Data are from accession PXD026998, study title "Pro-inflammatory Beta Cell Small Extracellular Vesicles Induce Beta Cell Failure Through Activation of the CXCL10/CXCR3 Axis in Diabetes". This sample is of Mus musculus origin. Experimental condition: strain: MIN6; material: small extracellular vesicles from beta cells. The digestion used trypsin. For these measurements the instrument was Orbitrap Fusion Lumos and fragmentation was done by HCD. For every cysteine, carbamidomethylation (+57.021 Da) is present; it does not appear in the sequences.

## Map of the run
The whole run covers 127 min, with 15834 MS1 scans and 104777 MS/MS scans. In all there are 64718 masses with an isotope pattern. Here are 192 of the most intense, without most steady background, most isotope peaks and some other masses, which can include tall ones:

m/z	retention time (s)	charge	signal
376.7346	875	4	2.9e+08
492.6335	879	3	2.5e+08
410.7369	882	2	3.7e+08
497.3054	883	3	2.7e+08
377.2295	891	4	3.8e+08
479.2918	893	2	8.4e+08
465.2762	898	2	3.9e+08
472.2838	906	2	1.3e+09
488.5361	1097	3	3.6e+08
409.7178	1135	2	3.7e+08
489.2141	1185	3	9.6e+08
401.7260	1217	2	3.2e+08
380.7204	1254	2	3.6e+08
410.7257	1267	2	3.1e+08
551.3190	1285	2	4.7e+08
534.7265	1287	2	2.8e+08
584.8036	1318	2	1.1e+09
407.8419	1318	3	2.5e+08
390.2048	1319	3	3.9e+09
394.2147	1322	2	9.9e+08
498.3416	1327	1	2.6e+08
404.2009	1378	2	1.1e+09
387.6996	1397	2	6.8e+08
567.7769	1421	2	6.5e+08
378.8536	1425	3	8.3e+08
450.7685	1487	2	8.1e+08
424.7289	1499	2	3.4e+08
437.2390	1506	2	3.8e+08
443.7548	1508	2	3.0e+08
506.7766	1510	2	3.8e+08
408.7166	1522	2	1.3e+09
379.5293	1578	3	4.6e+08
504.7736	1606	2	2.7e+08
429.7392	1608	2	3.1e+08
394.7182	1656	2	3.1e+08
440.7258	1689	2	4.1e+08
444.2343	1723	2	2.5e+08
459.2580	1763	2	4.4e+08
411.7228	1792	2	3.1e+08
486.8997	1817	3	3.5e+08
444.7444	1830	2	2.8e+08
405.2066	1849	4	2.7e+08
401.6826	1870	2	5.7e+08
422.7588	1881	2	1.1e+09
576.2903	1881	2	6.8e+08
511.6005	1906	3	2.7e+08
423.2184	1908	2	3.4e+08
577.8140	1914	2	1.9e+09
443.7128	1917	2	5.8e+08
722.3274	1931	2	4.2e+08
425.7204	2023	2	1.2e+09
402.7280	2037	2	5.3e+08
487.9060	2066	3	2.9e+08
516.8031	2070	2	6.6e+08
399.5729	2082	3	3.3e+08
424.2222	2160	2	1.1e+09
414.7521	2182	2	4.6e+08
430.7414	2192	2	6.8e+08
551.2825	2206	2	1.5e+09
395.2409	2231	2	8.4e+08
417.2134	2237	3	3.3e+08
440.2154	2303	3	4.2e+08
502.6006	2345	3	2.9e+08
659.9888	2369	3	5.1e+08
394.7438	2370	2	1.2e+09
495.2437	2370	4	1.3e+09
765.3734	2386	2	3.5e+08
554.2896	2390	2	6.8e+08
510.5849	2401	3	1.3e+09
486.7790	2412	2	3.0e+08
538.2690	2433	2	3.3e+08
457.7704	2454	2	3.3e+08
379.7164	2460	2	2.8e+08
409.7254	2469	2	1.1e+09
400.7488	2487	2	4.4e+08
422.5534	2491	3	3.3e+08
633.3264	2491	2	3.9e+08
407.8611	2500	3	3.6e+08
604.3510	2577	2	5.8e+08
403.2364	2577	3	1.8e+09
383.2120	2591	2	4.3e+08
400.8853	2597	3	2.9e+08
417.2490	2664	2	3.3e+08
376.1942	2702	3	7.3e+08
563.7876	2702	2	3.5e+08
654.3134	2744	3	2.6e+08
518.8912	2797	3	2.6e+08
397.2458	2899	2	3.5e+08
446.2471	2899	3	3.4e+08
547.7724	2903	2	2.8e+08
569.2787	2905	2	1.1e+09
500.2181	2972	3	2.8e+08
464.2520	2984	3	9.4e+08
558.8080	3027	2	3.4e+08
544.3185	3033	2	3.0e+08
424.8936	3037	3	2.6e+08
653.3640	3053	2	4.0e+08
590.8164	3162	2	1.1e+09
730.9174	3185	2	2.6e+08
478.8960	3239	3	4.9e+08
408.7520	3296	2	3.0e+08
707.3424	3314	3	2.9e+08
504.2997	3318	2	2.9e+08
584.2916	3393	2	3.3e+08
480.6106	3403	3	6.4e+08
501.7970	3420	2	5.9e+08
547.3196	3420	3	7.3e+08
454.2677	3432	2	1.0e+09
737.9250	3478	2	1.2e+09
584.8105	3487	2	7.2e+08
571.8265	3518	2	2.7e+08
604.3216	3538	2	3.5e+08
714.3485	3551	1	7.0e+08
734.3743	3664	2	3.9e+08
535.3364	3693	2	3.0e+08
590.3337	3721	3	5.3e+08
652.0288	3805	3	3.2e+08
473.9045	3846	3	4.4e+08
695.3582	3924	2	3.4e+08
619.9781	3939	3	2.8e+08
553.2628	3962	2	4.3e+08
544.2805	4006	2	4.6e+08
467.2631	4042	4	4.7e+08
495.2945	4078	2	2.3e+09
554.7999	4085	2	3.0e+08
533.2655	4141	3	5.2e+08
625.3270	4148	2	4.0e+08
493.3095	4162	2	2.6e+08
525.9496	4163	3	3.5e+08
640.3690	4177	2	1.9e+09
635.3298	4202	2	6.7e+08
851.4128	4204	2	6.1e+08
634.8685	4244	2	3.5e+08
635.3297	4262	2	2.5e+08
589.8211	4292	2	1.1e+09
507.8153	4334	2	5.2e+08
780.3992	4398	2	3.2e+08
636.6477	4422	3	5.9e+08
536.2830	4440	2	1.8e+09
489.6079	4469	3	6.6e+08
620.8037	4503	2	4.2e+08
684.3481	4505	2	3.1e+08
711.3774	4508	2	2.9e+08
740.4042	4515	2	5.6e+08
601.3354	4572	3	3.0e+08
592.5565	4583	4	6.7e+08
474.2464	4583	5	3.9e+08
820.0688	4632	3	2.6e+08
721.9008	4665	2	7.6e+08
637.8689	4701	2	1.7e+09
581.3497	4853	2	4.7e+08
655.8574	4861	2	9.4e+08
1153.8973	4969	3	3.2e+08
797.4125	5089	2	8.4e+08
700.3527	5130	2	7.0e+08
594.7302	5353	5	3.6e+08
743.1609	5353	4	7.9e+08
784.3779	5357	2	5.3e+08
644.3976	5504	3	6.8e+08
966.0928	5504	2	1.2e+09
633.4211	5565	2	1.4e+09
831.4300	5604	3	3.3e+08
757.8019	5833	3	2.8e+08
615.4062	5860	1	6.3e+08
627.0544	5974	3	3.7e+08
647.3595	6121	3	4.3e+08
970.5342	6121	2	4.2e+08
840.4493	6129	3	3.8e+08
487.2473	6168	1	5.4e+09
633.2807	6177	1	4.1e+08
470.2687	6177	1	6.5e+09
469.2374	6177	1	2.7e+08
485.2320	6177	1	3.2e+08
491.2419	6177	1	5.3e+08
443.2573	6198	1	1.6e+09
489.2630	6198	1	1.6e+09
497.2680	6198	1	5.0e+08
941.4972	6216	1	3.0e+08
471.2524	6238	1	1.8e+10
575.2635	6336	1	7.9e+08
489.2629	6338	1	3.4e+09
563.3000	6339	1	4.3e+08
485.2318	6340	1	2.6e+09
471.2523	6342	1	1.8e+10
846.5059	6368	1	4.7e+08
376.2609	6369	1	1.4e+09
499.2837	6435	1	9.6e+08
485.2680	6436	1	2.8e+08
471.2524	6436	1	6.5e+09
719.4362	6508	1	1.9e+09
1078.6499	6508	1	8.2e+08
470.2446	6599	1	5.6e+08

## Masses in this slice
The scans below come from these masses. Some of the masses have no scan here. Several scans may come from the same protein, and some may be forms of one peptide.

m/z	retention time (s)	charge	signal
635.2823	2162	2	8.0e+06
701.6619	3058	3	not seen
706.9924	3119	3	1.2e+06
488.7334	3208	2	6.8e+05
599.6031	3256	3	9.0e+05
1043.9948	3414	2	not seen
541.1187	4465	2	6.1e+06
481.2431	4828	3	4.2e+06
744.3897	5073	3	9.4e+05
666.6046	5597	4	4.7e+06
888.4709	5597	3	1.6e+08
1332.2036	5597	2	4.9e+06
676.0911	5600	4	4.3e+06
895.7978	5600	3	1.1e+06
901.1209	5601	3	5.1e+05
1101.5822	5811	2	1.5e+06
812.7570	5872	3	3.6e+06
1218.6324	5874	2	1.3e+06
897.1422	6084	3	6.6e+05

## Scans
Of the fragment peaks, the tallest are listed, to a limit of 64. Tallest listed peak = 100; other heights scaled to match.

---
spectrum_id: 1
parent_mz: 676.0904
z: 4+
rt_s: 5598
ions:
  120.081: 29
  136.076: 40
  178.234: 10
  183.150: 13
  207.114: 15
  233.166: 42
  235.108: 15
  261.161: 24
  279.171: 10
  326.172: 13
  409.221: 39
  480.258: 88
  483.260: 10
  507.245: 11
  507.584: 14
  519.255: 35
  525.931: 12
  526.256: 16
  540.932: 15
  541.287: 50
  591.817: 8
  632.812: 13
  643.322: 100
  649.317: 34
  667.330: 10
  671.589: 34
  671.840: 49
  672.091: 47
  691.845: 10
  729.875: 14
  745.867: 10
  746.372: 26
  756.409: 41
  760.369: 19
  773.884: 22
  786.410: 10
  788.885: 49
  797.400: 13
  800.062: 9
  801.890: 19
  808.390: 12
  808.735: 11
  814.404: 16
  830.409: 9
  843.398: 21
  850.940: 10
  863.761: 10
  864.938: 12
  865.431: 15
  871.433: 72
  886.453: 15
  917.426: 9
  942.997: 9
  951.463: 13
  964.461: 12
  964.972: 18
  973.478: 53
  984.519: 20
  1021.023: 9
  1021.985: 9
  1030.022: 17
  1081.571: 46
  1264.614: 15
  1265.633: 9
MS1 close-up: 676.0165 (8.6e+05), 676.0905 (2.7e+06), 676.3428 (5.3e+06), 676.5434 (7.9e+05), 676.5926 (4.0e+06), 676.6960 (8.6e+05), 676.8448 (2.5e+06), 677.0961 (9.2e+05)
Match: LFATLLPQDPTFHTPLDLYAYAR + a calcium ion in place of two protons (+37.947 Da) (site open)
Chance of being right: 40%
Competing matches: something unlisted (60%)
Fragment matches: 120.081 imm(F) | 136.076 imm(Y) | 207.114 internal YA-28 | 233.166 a2 | 235.108 internal YA | 261.161 b2 | 326.172 internal PLD | 409.221 y3 | 480.258 y4 | 541.287 y9(2+) | 591.817 y10(2+) | 643.322 y5 | 671.589 prec-18(4+) | 671.840 prec-17(4+) | 672.091 prec-17(4+) M+1 | 756.409 y6 | 760.369 b13(2+) | 801.890 b14-18(2+) | 814.404 y21(3+) | 871.433 y7 | 964.461 b17-18(2+) | 964.972 b17-17(2+) | 973.478 b17(2+) | 984.519 y8 | 1021.023 b18-18(2+) | 1030.022 b18(2+) | 1081.571 y9

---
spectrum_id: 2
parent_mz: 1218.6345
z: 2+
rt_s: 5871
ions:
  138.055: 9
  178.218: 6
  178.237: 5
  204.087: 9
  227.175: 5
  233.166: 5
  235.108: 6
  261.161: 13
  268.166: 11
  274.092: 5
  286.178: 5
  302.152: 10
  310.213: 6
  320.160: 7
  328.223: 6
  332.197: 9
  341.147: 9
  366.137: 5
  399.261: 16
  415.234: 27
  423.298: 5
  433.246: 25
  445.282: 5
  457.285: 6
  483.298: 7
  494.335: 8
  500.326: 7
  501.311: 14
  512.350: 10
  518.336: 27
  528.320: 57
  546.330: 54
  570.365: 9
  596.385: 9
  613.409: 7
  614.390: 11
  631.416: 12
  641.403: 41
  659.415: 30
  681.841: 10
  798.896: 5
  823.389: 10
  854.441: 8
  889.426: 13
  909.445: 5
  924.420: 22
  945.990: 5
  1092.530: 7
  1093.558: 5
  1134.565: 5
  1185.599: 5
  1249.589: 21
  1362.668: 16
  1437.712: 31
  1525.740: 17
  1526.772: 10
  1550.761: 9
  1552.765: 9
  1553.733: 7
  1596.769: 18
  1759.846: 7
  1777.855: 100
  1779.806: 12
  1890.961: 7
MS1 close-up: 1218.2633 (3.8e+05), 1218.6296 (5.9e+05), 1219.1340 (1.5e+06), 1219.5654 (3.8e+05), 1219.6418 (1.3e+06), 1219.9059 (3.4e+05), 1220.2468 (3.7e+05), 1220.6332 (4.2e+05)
Match: LFATLLPQDPTFHTPLDLYAY
Chance of being right: 90%
Fragment matches: 227.175 internal LL | 233.166 a2 | 235.108 y2-18 | 261.161 b2 | 268.166 internal ATL-18 | 286.178 internal ATL | 302.152 internal FAT-18 | 310.213 internal TLL-18 | 320.160 internal FAT | 328.223 internal TLL | 332.197 b3 | 341.147 internal PQD | 399.261 internal ATLL | 415.234 b4-18 | 433.246 b4 | 518.336 a5 | 528.320 b5-18 | 546.330 b5 | 631.416 a6 | 641.403 b6-18 | 659.415 b6 | 854.441 y7 | 889.426 y15(2+) | 945.990 b17-17(2+) | 1092.530 y9 | 1437.712 y12 | 1759.846 y15-18 | 1777.855 y15

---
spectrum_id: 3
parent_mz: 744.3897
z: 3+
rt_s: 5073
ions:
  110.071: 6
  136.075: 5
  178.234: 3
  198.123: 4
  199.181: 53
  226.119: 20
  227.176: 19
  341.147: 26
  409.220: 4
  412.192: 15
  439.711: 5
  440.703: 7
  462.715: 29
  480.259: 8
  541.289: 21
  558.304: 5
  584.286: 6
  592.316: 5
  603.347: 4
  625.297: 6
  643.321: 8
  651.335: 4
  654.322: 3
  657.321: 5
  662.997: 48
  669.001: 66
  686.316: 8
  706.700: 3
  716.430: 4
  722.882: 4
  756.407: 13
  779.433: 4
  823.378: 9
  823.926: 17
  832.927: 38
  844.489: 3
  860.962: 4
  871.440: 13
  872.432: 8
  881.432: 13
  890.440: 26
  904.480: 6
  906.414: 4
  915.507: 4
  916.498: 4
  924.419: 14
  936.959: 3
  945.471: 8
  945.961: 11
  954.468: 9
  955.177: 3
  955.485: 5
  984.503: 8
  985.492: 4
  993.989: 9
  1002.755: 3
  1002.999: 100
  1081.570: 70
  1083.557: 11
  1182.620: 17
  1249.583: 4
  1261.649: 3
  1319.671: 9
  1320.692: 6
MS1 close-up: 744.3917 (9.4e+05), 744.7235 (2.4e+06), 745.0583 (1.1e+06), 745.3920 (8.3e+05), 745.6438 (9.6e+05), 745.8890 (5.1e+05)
Match: LLPQDPTFHTPLDLYAYAR
Chance of being right: 99%
Fragment matches: 110.071 imm(H) | 136.075 imm(Y) | 198.123 internal PQ-28 | 199.181 a2 | 226.119 internal PQ | 227.176 b2 | 341.147 internal PQD | 409.220 y3 | 480.259 y4 | 541.289 y9(2+) | 584.286 internal PTFHT | 643.321 y5 | 651.335 y11-18(2+) | 669.001 y17(3+) | 686.316 internal PQDPTF | 706.700 y18(3+) | 756.407 y6 | 823.926 y14-18(2+) | 832.927 y14(2+) | 871.440 y7 | 881.432 y15-18(2+) | 890.440 y15(2+) | 945.471 y16-18(2+) | 945.961 y16-17(2+) | 954.468 y16(2+) | 993.989 y17-18(2+) | 1002.999 y17(2+) | 1081.570 y9 | 1182.620 y10 | 1319.671 y11

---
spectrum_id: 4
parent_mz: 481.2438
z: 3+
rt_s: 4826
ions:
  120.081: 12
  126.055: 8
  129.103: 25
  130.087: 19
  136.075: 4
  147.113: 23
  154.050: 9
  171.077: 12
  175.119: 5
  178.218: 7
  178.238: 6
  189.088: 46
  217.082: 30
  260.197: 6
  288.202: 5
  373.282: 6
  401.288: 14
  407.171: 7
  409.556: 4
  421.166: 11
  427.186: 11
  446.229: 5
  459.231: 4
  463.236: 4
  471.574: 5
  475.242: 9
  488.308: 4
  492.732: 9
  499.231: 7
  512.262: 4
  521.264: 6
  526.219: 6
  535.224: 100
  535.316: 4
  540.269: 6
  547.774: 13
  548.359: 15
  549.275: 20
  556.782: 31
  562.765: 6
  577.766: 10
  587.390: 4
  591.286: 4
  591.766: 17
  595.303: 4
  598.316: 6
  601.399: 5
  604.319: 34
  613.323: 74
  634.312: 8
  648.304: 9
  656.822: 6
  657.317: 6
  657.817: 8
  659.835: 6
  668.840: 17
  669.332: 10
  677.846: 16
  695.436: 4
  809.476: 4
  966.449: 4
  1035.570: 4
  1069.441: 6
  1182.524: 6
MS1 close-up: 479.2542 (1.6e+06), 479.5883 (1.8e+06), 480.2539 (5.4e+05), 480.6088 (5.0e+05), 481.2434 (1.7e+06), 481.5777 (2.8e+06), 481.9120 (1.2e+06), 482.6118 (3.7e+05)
Match: SELAVSSELDLLK and a calcium ion in place of two protons (+37.947 Da), position not fixed by the fragments
Chance of being right: 90%
Fragment matches: 129.103 y1-18 | 130.087 y1-17 | 147.113 y1 | 189.088 a2 | 217.082 b2 | 260.197 y2 | 373.282 y3 | 475.242 prec-18(3+) | 488.308 y4 | 512.262 y9-18(2+) | 521.264 y9(2+) | 547.774 y10-18(2+) | 556.782 y10(2+) | 601.399 y5 | 604.319 y11-18(2+) | 613.323 y11(2+) | 668.840 y12-18(2+) | 669.332 y12-17(2+) | 677.846 y12(2+) | 1069.441 b10 | 1182.524 b11

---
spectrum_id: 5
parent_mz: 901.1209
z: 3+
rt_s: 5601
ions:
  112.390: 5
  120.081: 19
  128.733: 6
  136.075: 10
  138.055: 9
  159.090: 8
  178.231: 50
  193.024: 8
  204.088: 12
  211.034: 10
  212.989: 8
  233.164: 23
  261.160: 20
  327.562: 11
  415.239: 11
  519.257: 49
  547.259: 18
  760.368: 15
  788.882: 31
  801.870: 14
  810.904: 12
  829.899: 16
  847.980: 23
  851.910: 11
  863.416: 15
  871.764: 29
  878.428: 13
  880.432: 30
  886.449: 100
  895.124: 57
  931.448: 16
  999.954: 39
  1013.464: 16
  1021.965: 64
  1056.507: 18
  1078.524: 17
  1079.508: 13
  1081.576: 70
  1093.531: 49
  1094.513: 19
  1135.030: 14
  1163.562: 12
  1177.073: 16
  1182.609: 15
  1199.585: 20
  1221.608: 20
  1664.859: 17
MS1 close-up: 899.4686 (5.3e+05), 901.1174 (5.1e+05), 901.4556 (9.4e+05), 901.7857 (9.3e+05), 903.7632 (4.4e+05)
Match: LFATLLPQDPTFHTPLDLYAYAR plus a calcium ion in place of two protons (+37.947 Da), site not determined
Chance of being right: 40%
Competing matches: something unlisted (60%)
Fragment matches: 120.081 imm(F) | 136.075 imm(Y) | 233.164 a2 | 261.160 b2 | 415.239 b4-18 | 760.368 b13(2+) | 801.870 b14-18(2+) | 810.904 b14(2+) | 895.124 prec-18(3+) | 1013.464 y17-17(2+) | 1021.965 y17(2+) | 1078.524 y18(2+) | 1081.576 y9 | 1135.030 y19(2+) | 1177.073 y20-17(2+) | 1182.609 y10 | 1664.859 y14

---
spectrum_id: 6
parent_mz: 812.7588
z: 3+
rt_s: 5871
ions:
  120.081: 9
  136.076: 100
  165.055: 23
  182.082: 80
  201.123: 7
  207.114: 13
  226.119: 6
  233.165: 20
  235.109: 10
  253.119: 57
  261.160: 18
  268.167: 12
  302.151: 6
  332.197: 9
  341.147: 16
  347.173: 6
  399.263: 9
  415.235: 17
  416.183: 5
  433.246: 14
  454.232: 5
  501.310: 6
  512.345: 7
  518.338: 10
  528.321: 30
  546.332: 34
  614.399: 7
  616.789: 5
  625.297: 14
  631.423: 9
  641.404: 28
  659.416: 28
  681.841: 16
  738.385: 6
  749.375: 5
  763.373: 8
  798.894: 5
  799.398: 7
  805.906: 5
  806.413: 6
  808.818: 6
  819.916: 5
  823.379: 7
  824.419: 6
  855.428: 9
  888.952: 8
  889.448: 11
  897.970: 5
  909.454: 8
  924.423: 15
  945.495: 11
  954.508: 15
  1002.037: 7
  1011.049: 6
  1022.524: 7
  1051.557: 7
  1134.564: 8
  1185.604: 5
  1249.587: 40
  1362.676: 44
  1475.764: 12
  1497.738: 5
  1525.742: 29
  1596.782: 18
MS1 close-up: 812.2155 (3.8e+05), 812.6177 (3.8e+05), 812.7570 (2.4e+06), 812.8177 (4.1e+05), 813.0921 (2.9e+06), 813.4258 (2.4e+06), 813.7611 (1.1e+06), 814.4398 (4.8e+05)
The same neutral mass as scan 2, in a different charge state and at about the same time. Shared peaks include that scan's b2, b3, b4, b5 and b6.
Match: LFATLLPQDPTFHTPLDLYAY
Chance of being right: 90%
Fragment matches: 120.081 imm(F) | 136.076 imm(Y) | 182.082 y1 | 226.119 internal PQ | 233.165 a2 | 235.109 y2-18 | 253.119 y2 | 261.160 b2 | 332.197 b3 | 341.147 internal PQD | 399.263 internal ATLL | 415.235 b4-18 | 416.183 y3 | 433.246 b4 | 454.232 internal LPQD | 518.338 a5 | 528.321 b5-18 | 546.332 b5 | 631.423 a6 | 641.404 b6-18 | 659.416 b6 | 945.495 b17-18(2+) | 954.508 b17(2+) | 1002.037 b18-18(2+) | 1011.049 b18(2+)

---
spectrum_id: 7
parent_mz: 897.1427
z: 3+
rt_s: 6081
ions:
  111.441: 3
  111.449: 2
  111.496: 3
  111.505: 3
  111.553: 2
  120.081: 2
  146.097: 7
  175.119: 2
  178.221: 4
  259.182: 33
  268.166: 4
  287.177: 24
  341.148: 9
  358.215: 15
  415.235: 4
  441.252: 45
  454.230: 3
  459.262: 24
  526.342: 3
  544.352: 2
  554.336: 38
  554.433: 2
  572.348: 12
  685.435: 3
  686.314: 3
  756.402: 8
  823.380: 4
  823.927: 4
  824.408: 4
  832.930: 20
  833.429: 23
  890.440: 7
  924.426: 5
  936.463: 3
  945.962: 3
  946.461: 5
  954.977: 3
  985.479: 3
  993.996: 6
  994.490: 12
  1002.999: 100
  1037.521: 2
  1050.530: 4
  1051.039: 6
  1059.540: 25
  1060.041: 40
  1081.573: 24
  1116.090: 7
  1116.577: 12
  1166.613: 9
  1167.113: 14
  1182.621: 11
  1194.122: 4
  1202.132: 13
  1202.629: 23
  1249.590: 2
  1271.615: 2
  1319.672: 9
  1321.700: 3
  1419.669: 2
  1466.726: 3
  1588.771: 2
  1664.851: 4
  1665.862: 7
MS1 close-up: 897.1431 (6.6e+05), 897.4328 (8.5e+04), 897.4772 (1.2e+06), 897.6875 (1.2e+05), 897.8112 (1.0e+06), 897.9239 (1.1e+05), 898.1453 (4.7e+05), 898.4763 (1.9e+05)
Compared with scan 3, the neutral mass is about 458.26 Da heavier. Recurring here: that scan's y6, y9, y10, y11, y14(2+), y15(2+) and y17(2+). Shifted by that mass: scan 3's b2 to 685.435 (b6 here).
Match: [Delta:H(2)C(2)]-LFATLLPQDPTFHTPLDLYAYAR
Chance of being right: 90%
Fragment matches: 120.081 imm(F) | 175.119 y1 | 259.182 a2 | 287.177 b2 | 341.148 internal PQD | 358.215 b3 | 441.252 b4-18 | 454.230 internal LPQD | 459.262 b4 | 544.352 a5 | 554.336 b5-18 | 572.348 b5 | 685.435 b6 | 686.314 internal PQDPTF | 756.402 y6 | 823.927 y14-18(2+) | 824.408 y14-17(2+) | 832.930 y14(2+) | 833.429 y14(2+) M+1 | 890.440 y15(2+) | 945.962 y16-17(2+) | 946.461 y16-17(2+) M+1 | 993.996 y17-18(2+) | 994.490 y17-17(2+) | 1002.999 y17(2+) | 1050.530 y18-18(2+) | 1051.039 y18-17(2+) | 1059.540 y18(2+) | 1060.041 y18(2+) M+1 | 1081.573 y9 | 1116.090 y19(2+) | 1166.613 y20(2+) | 1167.113 y20(2+) M+1 | 1182.621 y10 | 1202.132 y21(2+) | 1202.629 y21(2+) M+1 | 1319.672 y11 | 1664.851 y14 | 1665.862 y14 M+1

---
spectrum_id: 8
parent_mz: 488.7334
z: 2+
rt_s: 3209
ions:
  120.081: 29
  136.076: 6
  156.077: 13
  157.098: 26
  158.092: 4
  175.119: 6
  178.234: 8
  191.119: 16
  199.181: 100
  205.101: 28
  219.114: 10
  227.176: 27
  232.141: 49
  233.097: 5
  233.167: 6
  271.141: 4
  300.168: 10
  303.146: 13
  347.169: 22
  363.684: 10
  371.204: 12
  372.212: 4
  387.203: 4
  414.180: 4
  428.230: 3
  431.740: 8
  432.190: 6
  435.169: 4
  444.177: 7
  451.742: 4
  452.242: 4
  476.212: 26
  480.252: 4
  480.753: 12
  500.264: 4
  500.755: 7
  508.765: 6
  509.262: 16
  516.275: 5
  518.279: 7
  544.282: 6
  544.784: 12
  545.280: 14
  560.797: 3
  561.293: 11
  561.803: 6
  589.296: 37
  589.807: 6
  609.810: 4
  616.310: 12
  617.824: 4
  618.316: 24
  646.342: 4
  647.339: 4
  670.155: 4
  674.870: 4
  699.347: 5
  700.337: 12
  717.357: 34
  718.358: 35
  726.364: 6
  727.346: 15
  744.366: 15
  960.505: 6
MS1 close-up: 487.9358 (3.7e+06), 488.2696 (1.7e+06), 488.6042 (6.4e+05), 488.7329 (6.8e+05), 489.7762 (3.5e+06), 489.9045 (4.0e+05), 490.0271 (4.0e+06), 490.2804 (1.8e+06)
Match: TMQALEFH
Chance of being right: 99%
Fragment matches: 120.081 imm(F) | 156.077 y1 | 205.101 a2 | 233.097 b2 | 303.146 y2 | 363.684 y6-18(2+) | 414.180 b4-18 | 432.190 b4 | 545.280 b5 | 616.310 y5 | 726.364 y6-18 | 727.346 y6-17 | 744.366 y6

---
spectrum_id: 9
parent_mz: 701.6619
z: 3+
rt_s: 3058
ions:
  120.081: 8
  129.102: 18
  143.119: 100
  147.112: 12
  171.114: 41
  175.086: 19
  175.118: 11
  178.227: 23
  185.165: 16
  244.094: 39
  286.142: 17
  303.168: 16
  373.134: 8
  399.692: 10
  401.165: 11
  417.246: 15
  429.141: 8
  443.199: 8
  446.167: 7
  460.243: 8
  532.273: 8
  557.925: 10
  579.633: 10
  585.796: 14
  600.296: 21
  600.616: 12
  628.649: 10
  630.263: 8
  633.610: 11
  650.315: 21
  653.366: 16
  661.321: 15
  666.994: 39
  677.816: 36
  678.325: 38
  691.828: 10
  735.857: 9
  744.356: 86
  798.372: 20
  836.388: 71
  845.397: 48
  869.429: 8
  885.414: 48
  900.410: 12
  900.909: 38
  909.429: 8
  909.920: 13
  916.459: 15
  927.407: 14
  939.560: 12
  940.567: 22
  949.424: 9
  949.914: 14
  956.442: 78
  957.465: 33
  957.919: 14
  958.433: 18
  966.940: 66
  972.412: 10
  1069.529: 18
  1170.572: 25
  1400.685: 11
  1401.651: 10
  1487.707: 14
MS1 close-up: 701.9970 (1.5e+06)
Match: AVDQW[Oxidation]STETIASHEDIER
Chance of being right: 90%
Fragment matches: 143.119 a2 | 171.114 b2 | 175.118 y1 | 244.094 internal DQ | 286.142 b3 | 399.692 y6(2+) | 417.246 y3 | 443.199 y7(2+) | 446.167 internal DQW[Oxidation] | 532.273 y4 | 585.796 y10(2+) | 650.315 y11(2+) | 661.321 y5 | 691.828 y12-18(2+) | 744.356 y13(2+) | 798.372 y6 | 836.388 y14-18(2+) | 845.397 y14(2+) | 885.414 y7 | 900.410 b16(2+) | 900.909 y15-17(2+) | 909.429 y15(2+) | 956.442 y8 | 957.919 y16-18(2+) | 958.433 y16-17(2+) | 966.940 y16(2+) | 1069.529 y9 | 1170.572 y10 | 1400.685 y12 | 1487.707 y13

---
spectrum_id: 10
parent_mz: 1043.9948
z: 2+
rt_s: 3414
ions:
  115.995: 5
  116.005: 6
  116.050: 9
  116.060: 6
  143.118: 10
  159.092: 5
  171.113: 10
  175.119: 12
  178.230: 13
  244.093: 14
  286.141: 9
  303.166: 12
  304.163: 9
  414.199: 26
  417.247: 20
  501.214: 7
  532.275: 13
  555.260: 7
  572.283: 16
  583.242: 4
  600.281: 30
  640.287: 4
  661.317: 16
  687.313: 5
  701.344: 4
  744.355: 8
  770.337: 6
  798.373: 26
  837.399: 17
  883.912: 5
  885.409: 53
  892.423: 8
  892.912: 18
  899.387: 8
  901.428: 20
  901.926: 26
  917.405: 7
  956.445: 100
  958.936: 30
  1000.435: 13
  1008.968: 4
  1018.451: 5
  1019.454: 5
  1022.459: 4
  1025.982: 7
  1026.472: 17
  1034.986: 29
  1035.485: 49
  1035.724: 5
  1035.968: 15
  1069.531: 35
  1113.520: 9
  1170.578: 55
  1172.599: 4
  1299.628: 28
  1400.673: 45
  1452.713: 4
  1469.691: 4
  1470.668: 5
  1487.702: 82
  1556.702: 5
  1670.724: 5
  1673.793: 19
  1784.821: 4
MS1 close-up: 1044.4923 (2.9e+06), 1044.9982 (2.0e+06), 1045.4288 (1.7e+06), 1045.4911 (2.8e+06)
Relative to scan 9, the neutral mass is about 15.99 Da lighter. Shared peaks include scan 9's y6, y7, y8, y9, y10, y12, y13 and y13(2+). Moved by the same mass, divided by the ion's charge: that scan's b16(2+) to 892.423, y14(2+) to 837.399, y15(2+) to 901.428, y16(2+) to 958.936.
Match: AVDQWSTETIASHEDIER
Chance of being right: 99%
Fragment matches: 143.118 a2 | 159.092 imm(W) | 171.113 b2 | 175.119 y1 | 244.093 internal DQ | 286.141 b3 | 304.163 y2 | 414.199 b4 | 417.247 y3 | 532.275 y4 | 572.283 a5 | 600.281 b5 | 661.317 y5 | 687.313 b6 | 744.355 y13(2+) | 798.373 y6 | 837.399 y14(2+) | 885.409 y7 | 892.423 b16(2+) | 892.912 y15-17(2+) | 899.387 b8-18 | 901.428 y15(2+) | 901.926 y15(2+) M+1 | 917.405 b8 | 956.445 y8 | 958.936 y16(2+) | 1000.435 b9-18 | 1018.451 b9 | 1019.454 b9 M+1 | 1034.986 prec-18(2+) | 1035.485 prec-17(2+) | 1069.531 y9 | 1113.520 b10-18 | 1170.578 y10 | 1299.628 y11 | 1400.673 y12 | 1469.691 y13-18 | 1470.668 y13-17 | 1487.702 y13 | 1670.724 b15 | 1673.793 y14 | 1784.821 y15-17

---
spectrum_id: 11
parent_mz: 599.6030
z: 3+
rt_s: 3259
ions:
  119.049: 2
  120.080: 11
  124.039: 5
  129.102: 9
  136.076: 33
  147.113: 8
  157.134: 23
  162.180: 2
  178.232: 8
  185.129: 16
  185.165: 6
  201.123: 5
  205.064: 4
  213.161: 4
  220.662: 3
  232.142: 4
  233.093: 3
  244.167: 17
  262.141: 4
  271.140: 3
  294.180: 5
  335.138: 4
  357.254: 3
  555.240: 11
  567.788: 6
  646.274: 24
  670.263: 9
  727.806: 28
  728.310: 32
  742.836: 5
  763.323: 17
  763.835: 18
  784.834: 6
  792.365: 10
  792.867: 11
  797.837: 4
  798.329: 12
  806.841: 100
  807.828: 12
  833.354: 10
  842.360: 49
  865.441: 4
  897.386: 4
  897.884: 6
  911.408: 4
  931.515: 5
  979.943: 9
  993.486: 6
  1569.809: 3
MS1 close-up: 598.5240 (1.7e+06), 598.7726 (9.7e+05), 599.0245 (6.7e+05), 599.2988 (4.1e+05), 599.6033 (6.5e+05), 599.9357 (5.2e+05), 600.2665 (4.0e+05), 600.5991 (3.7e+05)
Match: LASAYGATELQDYCGR + a sodium ion in place of a proton (+21.982 Da) (site open)
Chance of being right: 90%
Fragment matches: 136.076 imm(Y) | 157.134 a2 | 185.129 b2 | 232.142 y2 | 244.167 a3 | 555.240 y4 | 646.274 y11(2+) | 670.263 y5 | 727.806 y12(2+) | 728.310 y12(2+) M+1 | 763.323 y13(2+) | 797.837 y14-18(2+) | 798.329 y6 | 806.841 y14(2+) | 833.354 y15-18(2+) | 842.360 y15(2+) | 911.408 y7

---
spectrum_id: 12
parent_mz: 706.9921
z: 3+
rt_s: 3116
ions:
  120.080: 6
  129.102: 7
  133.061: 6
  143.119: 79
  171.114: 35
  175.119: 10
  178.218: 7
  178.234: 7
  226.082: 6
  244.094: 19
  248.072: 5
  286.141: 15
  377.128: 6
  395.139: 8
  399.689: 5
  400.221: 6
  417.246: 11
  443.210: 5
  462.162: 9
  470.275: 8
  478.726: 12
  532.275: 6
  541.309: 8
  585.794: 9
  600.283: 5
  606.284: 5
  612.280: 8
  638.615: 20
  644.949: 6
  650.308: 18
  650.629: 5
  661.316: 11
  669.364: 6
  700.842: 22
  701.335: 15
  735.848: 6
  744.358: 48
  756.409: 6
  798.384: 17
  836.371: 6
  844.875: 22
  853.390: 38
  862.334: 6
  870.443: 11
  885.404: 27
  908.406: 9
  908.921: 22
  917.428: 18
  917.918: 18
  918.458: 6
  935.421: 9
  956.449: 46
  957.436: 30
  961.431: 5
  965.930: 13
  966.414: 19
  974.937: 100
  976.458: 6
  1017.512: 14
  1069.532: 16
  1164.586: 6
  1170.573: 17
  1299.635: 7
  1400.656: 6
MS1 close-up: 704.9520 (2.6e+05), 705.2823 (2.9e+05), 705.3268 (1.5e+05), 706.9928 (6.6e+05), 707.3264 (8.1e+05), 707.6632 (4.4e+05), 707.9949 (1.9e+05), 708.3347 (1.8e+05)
Against scan 10, this peptide measures about 31.98 Da heavier. The peaks in common include scan 10's y6, y7, y8, y9, y10, y11, y12 and y13(2+). Shifted by that mass, divided by the ion's charge: that scan's b16(2+) to 908.406, y14(2+) to 853.390, y15(2+) to 917.428, y16(2+) to 974.937.
Match: AVDQW[Dioxidation]STETIASHEDIER
Chance of being right: 90%
Fragment matches: 143.119 a2 | 171.114 b2 | 175.119 y1 | 244.094 internal DQ | 286.141 b3 | 399.689 y6(2+) | 400.221 y3-17 | 417.246 y3 | 443.210 y7(2+) | 462.162 internal DQW[Dioxidation] | 478.726 y8(2+) | 532.275 y4 | 585.794 y10(2+) | 650.308 y11(2+) | 661.316 y5 | 700.842 y12(2+) | 735.848 y13-17(2+) | 744.358 y13(2+) | 798.384 y6 | 844.875 y14-17(2+) | 853.390 y14(2+) | 885.404 y7 | 908.406 b16(2+) | 908.921 y15-17(2+) | 917.428 y15(2+) | 956.449 y8 | 965.930 y16-18(2+) | 966.414 y16-17(2+) | 974.937 y16(2+) | 1069.532 y9 | 1170.573 y10 | 1299.635 y11 | 1400.656 y12

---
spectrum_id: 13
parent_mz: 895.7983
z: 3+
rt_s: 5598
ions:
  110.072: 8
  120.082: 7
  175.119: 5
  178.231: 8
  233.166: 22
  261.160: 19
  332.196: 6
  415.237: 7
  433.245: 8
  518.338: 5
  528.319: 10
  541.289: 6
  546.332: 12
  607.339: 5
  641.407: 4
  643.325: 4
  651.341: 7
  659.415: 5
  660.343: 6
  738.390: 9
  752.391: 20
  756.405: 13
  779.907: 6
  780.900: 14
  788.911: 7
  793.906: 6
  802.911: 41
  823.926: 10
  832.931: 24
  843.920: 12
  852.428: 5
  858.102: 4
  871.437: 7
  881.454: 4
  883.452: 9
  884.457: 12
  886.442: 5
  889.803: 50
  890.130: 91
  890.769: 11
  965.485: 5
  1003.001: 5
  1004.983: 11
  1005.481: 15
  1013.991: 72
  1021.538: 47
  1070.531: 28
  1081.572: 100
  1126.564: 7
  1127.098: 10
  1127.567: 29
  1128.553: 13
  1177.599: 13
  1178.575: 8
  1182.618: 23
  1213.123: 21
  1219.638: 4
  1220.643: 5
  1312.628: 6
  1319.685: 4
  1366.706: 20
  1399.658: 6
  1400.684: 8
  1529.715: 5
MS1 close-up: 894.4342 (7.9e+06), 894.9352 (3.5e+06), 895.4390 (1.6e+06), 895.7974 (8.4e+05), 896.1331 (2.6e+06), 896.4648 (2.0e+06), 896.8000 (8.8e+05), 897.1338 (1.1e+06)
Compared with scan 7, the neutral mass is about 4.03 Da lighter. Recurring here: scan 7's y1, y6, y9, y10, y11 and y14(2+).
Match: LFATLLPQDPTFHTPLDLYAYAR with a sodium ion in place of a proton (+21.982 Da); the site is not settled
Chance of being right: 90%
Fragment matches: 110.072 imm(H) | 120.082 imm(F) | 175.119 y1 | 233.166 a2 | 261.160 b2 | 332.196 b3 | 415.237 b4-18 | 433.245 b4 | 518.338 a5 | 528.319 b5-18 | 541.289 y9(2+) | 546.332 b5 | 641.407 b6-18 | 643.325 y5 | 651.341 y11-18(2+) | 659.415 b6 | 660.343 y11(2+) | 752.391 b13(2+) | 756.405 y6 | 793.906 b14-18(2+) | 802.911 b14(2+) | 823.926 y14-18(2+) | 832.931 y14(2+) | 858.102 y22(3+) | 871.437 y7 | 889.803 prec-18(3+) | 890.130 prec-17(3+) | 965.485 b17(2+) | 1004.983 y17-18(2+) | 1005.481 y17-17(2+) | 1013.991 y17(2+) | 1021.538 b9 | 1070.531 y18(2+) | 1081.572 y9 | 1177.599 y20(2+) | 1182.618 y10 | 1213.123 y21(2+) | 1219.638 b11 | 1220.643 b11 M+1 | 1319.685 y11 | 1366.706 b12

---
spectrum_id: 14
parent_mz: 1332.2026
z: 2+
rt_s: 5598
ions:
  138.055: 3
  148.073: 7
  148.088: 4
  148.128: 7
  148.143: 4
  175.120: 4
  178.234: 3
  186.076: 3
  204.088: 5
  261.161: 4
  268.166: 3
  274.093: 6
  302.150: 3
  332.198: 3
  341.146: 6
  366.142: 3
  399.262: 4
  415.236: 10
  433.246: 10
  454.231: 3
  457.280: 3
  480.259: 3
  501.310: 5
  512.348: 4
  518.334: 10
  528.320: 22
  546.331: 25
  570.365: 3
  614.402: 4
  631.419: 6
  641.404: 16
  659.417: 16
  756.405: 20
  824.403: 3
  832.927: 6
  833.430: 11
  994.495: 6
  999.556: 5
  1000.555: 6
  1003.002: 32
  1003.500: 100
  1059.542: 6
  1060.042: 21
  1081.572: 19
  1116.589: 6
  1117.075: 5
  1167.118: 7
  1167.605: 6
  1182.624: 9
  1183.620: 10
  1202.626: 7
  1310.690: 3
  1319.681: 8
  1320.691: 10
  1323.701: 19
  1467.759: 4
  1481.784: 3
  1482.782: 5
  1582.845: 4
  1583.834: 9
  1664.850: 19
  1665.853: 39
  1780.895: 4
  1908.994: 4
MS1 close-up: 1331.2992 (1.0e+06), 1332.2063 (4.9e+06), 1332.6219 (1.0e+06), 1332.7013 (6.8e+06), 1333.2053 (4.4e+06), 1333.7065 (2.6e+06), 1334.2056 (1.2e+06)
Relative to scan 13, the neutral mass is about 21.98 Da lighter. Shared peaks include scan 13's b5, b6, y1, y6, y9, y10, y11 and y14(2+). Shifted by that mass, divided by the ion's charge: that scan's b9 to 999.556, y17(2+) to 1003.002, y18(2+) to 1059.542.
Match: LFATLLPQDPTFHTPLDLYAYAR
Chance of being right: 99%
Fragment matches: 175.120 y1 | 261.161 b2 | 332.198 b3 | 341.146 internal PQD | 399.262 internal ATLL | 415.236 b4-18 | 433.246 b4 | 454.231 internal LPQD | 480.259 y4 | 518.334 a5 | 528.320 b5-18 | 546.331 b5 | 631.419 a6 | 641.404 b6-18 | 659.417 b6 | 756.405 y6 | 832.927 y14(2+) | 833.430 y14(2+) M+1 | 999.556 b9 | 1000.555 b9 M+1 | 1003.002 y17(2+) | 1059.542 y18(2+) | 1081.572 y9 | 1182.624 y10 | 1183.620 y10 M+1 | 1319.681 y11 | 1320.691 y11 M+1 | 1323.701 prec-17(2+) | 1481.784 b13 | 1482.782 b13 M+1 | 1582.845 b14 | 1664.850 y14 | 1665.853 y14 M+1

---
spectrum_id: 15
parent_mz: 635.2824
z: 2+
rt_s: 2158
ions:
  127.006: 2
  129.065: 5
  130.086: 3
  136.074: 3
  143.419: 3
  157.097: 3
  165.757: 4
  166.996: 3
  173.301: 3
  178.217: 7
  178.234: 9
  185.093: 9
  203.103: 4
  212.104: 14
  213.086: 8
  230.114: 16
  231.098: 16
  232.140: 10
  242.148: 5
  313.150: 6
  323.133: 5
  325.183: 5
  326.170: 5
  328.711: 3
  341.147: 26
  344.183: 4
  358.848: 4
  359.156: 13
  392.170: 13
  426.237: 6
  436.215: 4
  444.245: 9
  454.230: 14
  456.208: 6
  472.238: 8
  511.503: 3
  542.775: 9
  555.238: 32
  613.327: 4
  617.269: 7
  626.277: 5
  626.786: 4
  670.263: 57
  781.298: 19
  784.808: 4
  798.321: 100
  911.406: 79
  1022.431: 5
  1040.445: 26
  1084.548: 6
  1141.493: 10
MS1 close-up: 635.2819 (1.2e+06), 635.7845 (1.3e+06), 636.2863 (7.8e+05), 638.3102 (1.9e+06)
Compared with scan 11, the neutral mass is about 527.24 Da lighter. Shared peaks include scan 11's y2, y4, y5, y6 and y7.
Match: GATELQDYCGR
Chance of being right: 99%
Fragment matches: 129.065 b2 | 136.074 imm(Y) | 203.103 internal TE-28 | 212.104 b3-18 | 213.086 internal TE-18 | 230.114 b3 | 231.098 internal TE | 232.140 y2 | 242.148 internal LQ | 326.170 internal TEL-18 | 341.147 b4-18 | 344.183 internal TEL | 359.156 b4 | 392.170 y3 | 444.245 a5 | 454.230 b5-18 | 456.208 y7(2+) | 472.238 b5 | 555.238 y4 | 626.277 prec-18(2+) | 670.263 y5 | 781.298 y6-17 | 798.321 y6 | 911.406 y7 | 1022.431 y8-18 | 1040.445 y8 | 1141.493 y9

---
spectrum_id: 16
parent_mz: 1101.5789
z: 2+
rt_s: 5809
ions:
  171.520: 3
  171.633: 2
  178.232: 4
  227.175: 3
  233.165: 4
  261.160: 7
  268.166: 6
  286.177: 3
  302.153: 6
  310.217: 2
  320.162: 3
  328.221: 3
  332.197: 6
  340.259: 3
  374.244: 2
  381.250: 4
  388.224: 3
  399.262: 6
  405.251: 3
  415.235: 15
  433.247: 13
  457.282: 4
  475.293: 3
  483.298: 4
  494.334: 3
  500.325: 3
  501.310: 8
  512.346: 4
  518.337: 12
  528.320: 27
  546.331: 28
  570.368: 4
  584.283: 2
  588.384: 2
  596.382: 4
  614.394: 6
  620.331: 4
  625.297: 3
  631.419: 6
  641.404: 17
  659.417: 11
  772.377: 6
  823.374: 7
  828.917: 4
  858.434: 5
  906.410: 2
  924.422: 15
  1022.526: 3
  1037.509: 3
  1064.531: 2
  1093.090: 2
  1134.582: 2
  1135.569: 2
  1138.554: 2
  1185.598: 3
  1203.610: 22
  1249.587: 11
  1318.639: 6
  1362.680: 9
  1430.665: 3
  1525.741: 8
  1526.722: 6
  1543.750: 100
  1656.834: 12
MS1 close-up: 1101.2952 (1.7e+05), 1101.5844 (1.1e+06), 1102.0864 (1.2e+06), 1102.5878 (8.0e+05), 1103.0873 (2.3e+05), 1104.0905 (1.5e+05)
Against scan 2, the neutral mass is about 234.11 Da lighter. The peaks in common include that scan's b2, b3, b4, b5 and b6. Shifted by that mass, divided by the ion's charge: scan 2's y7 to 620.331 (y5 here), y9 to 858.434 (y7 here), y12 to 1203.610 (y10 here), y15 to 1543.750 (y13 here), y15(2+) to 772.377 (y13(2+) here).
Match: LFATLLPQDPTFHTPLDLY
Chance of being right: 99%
Fragment matches: 227.175 internal LL | 233.165 a2 | 261.160 b2 | 268.166 internal ATL-18 | 286.177 internal ATL | 302.153 internal FAT-18 | 320.162 internal FAT | 332.197 b3 | 399.262 internal ATLL | 405.251 a4 | 415.235 b4-18 | 433.247 b4 | 518.337 a5 | 528.320 b5-18 | 546.331 b5 | 584.283 internal PTFHT | 620.331 y5 | 631.419 a6 | 641.404 b6-18 | 659.417 b6 | 772.377 y13(2+) | 828.917 y14(2+) | 858.434 y7 | 1185.598 y10-18 | 1203.610 y10 | 1318.639 y11 | 1525.741 y13-18 | 1526.722 y13-17 | 1543.750 y13 | 1656.834 y14

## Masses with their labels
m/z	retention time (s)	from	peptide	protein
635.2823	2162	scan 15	GATELQDYCGR	Lgals3bp
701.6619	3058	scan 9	AVDQW[Oxidation]STETIASHEDIER	Lgals3bp
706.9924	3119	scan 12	AVDQW[Dioxidation]STETIASHEDIER	Lgals3bp
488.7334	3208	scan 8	TMQALEFH	Lgals3bp
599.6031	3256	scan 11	LASAYGATELQDYCGR + a sodium ion in place of a proton (+21.982 Da) (site open)	Lgals3bp
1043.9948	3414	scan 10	AVDQWSTETIASHEDIER	Lgals3bp
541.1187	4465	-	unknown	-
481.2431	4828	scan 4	SELAVSSELDLLK + a calcium ion in place of two protons (+37.947 Da) (site open)	Lgals3bp
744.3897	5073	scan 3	LLPQDPTFHTPLDLYAYAR	Lgals3bp
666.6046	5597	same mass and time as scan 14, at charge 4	LFATLLPQDPTFHTPLDLYAYAR	Lgals3bp
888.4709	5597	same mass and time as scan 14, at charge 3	LFATLLPQDPTFHTPLDLYAYAR	Lgals3bp
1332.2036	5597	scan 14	LFATLLPQDPTFHTPLDLYAYAR	Lgals3bp
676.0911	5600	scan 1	LFATLLPQDPTFHTPLDLYAYAR with a calcium ion in place of two protons (+37.947 Da) (unlocalised) (only a guess)	Lgals3bp, if the peptide is right
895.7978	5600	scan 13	LFATLLPQDPTFHTPLDLYAYAR and a sodium ion in place of a proton (+21.982 Da), position not fixed by the fragments	Lgals3bp
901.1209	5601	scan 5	LFATLLPQDPTFHTPLDLYAYAR plus a calcium ion in place of two protons (+37.947 Da), site not determined (only a guess)	Lgals3bp, if the peptide is right
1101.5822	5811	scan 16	LFATLLPQDPTFHTPLDLY	Lgals3bp
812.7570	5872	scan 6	LFATLLPQDPTFHTPLDLYAY	Lgals3bp
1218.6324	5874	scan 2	LFATLLPQDPTFHTPLDLYAY	Lgals3bp
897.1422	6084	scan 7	[Delta:H(2)C(2)]-LFATLLPQDPTFHTPLDLYAYAR	Lgals3bp

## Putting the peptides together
- Scans 2, 3, 4, 6, 7, 8, 9, 10, 11, 12, 13, 14, 15 and 16: 9 peptides of Galectin-3-binding protein (Lgals3bp, Q07797). These scans cover residues 230-268, 311-341 and 377-384 of its 577 residues. Scans 1 and 5 may belong here too.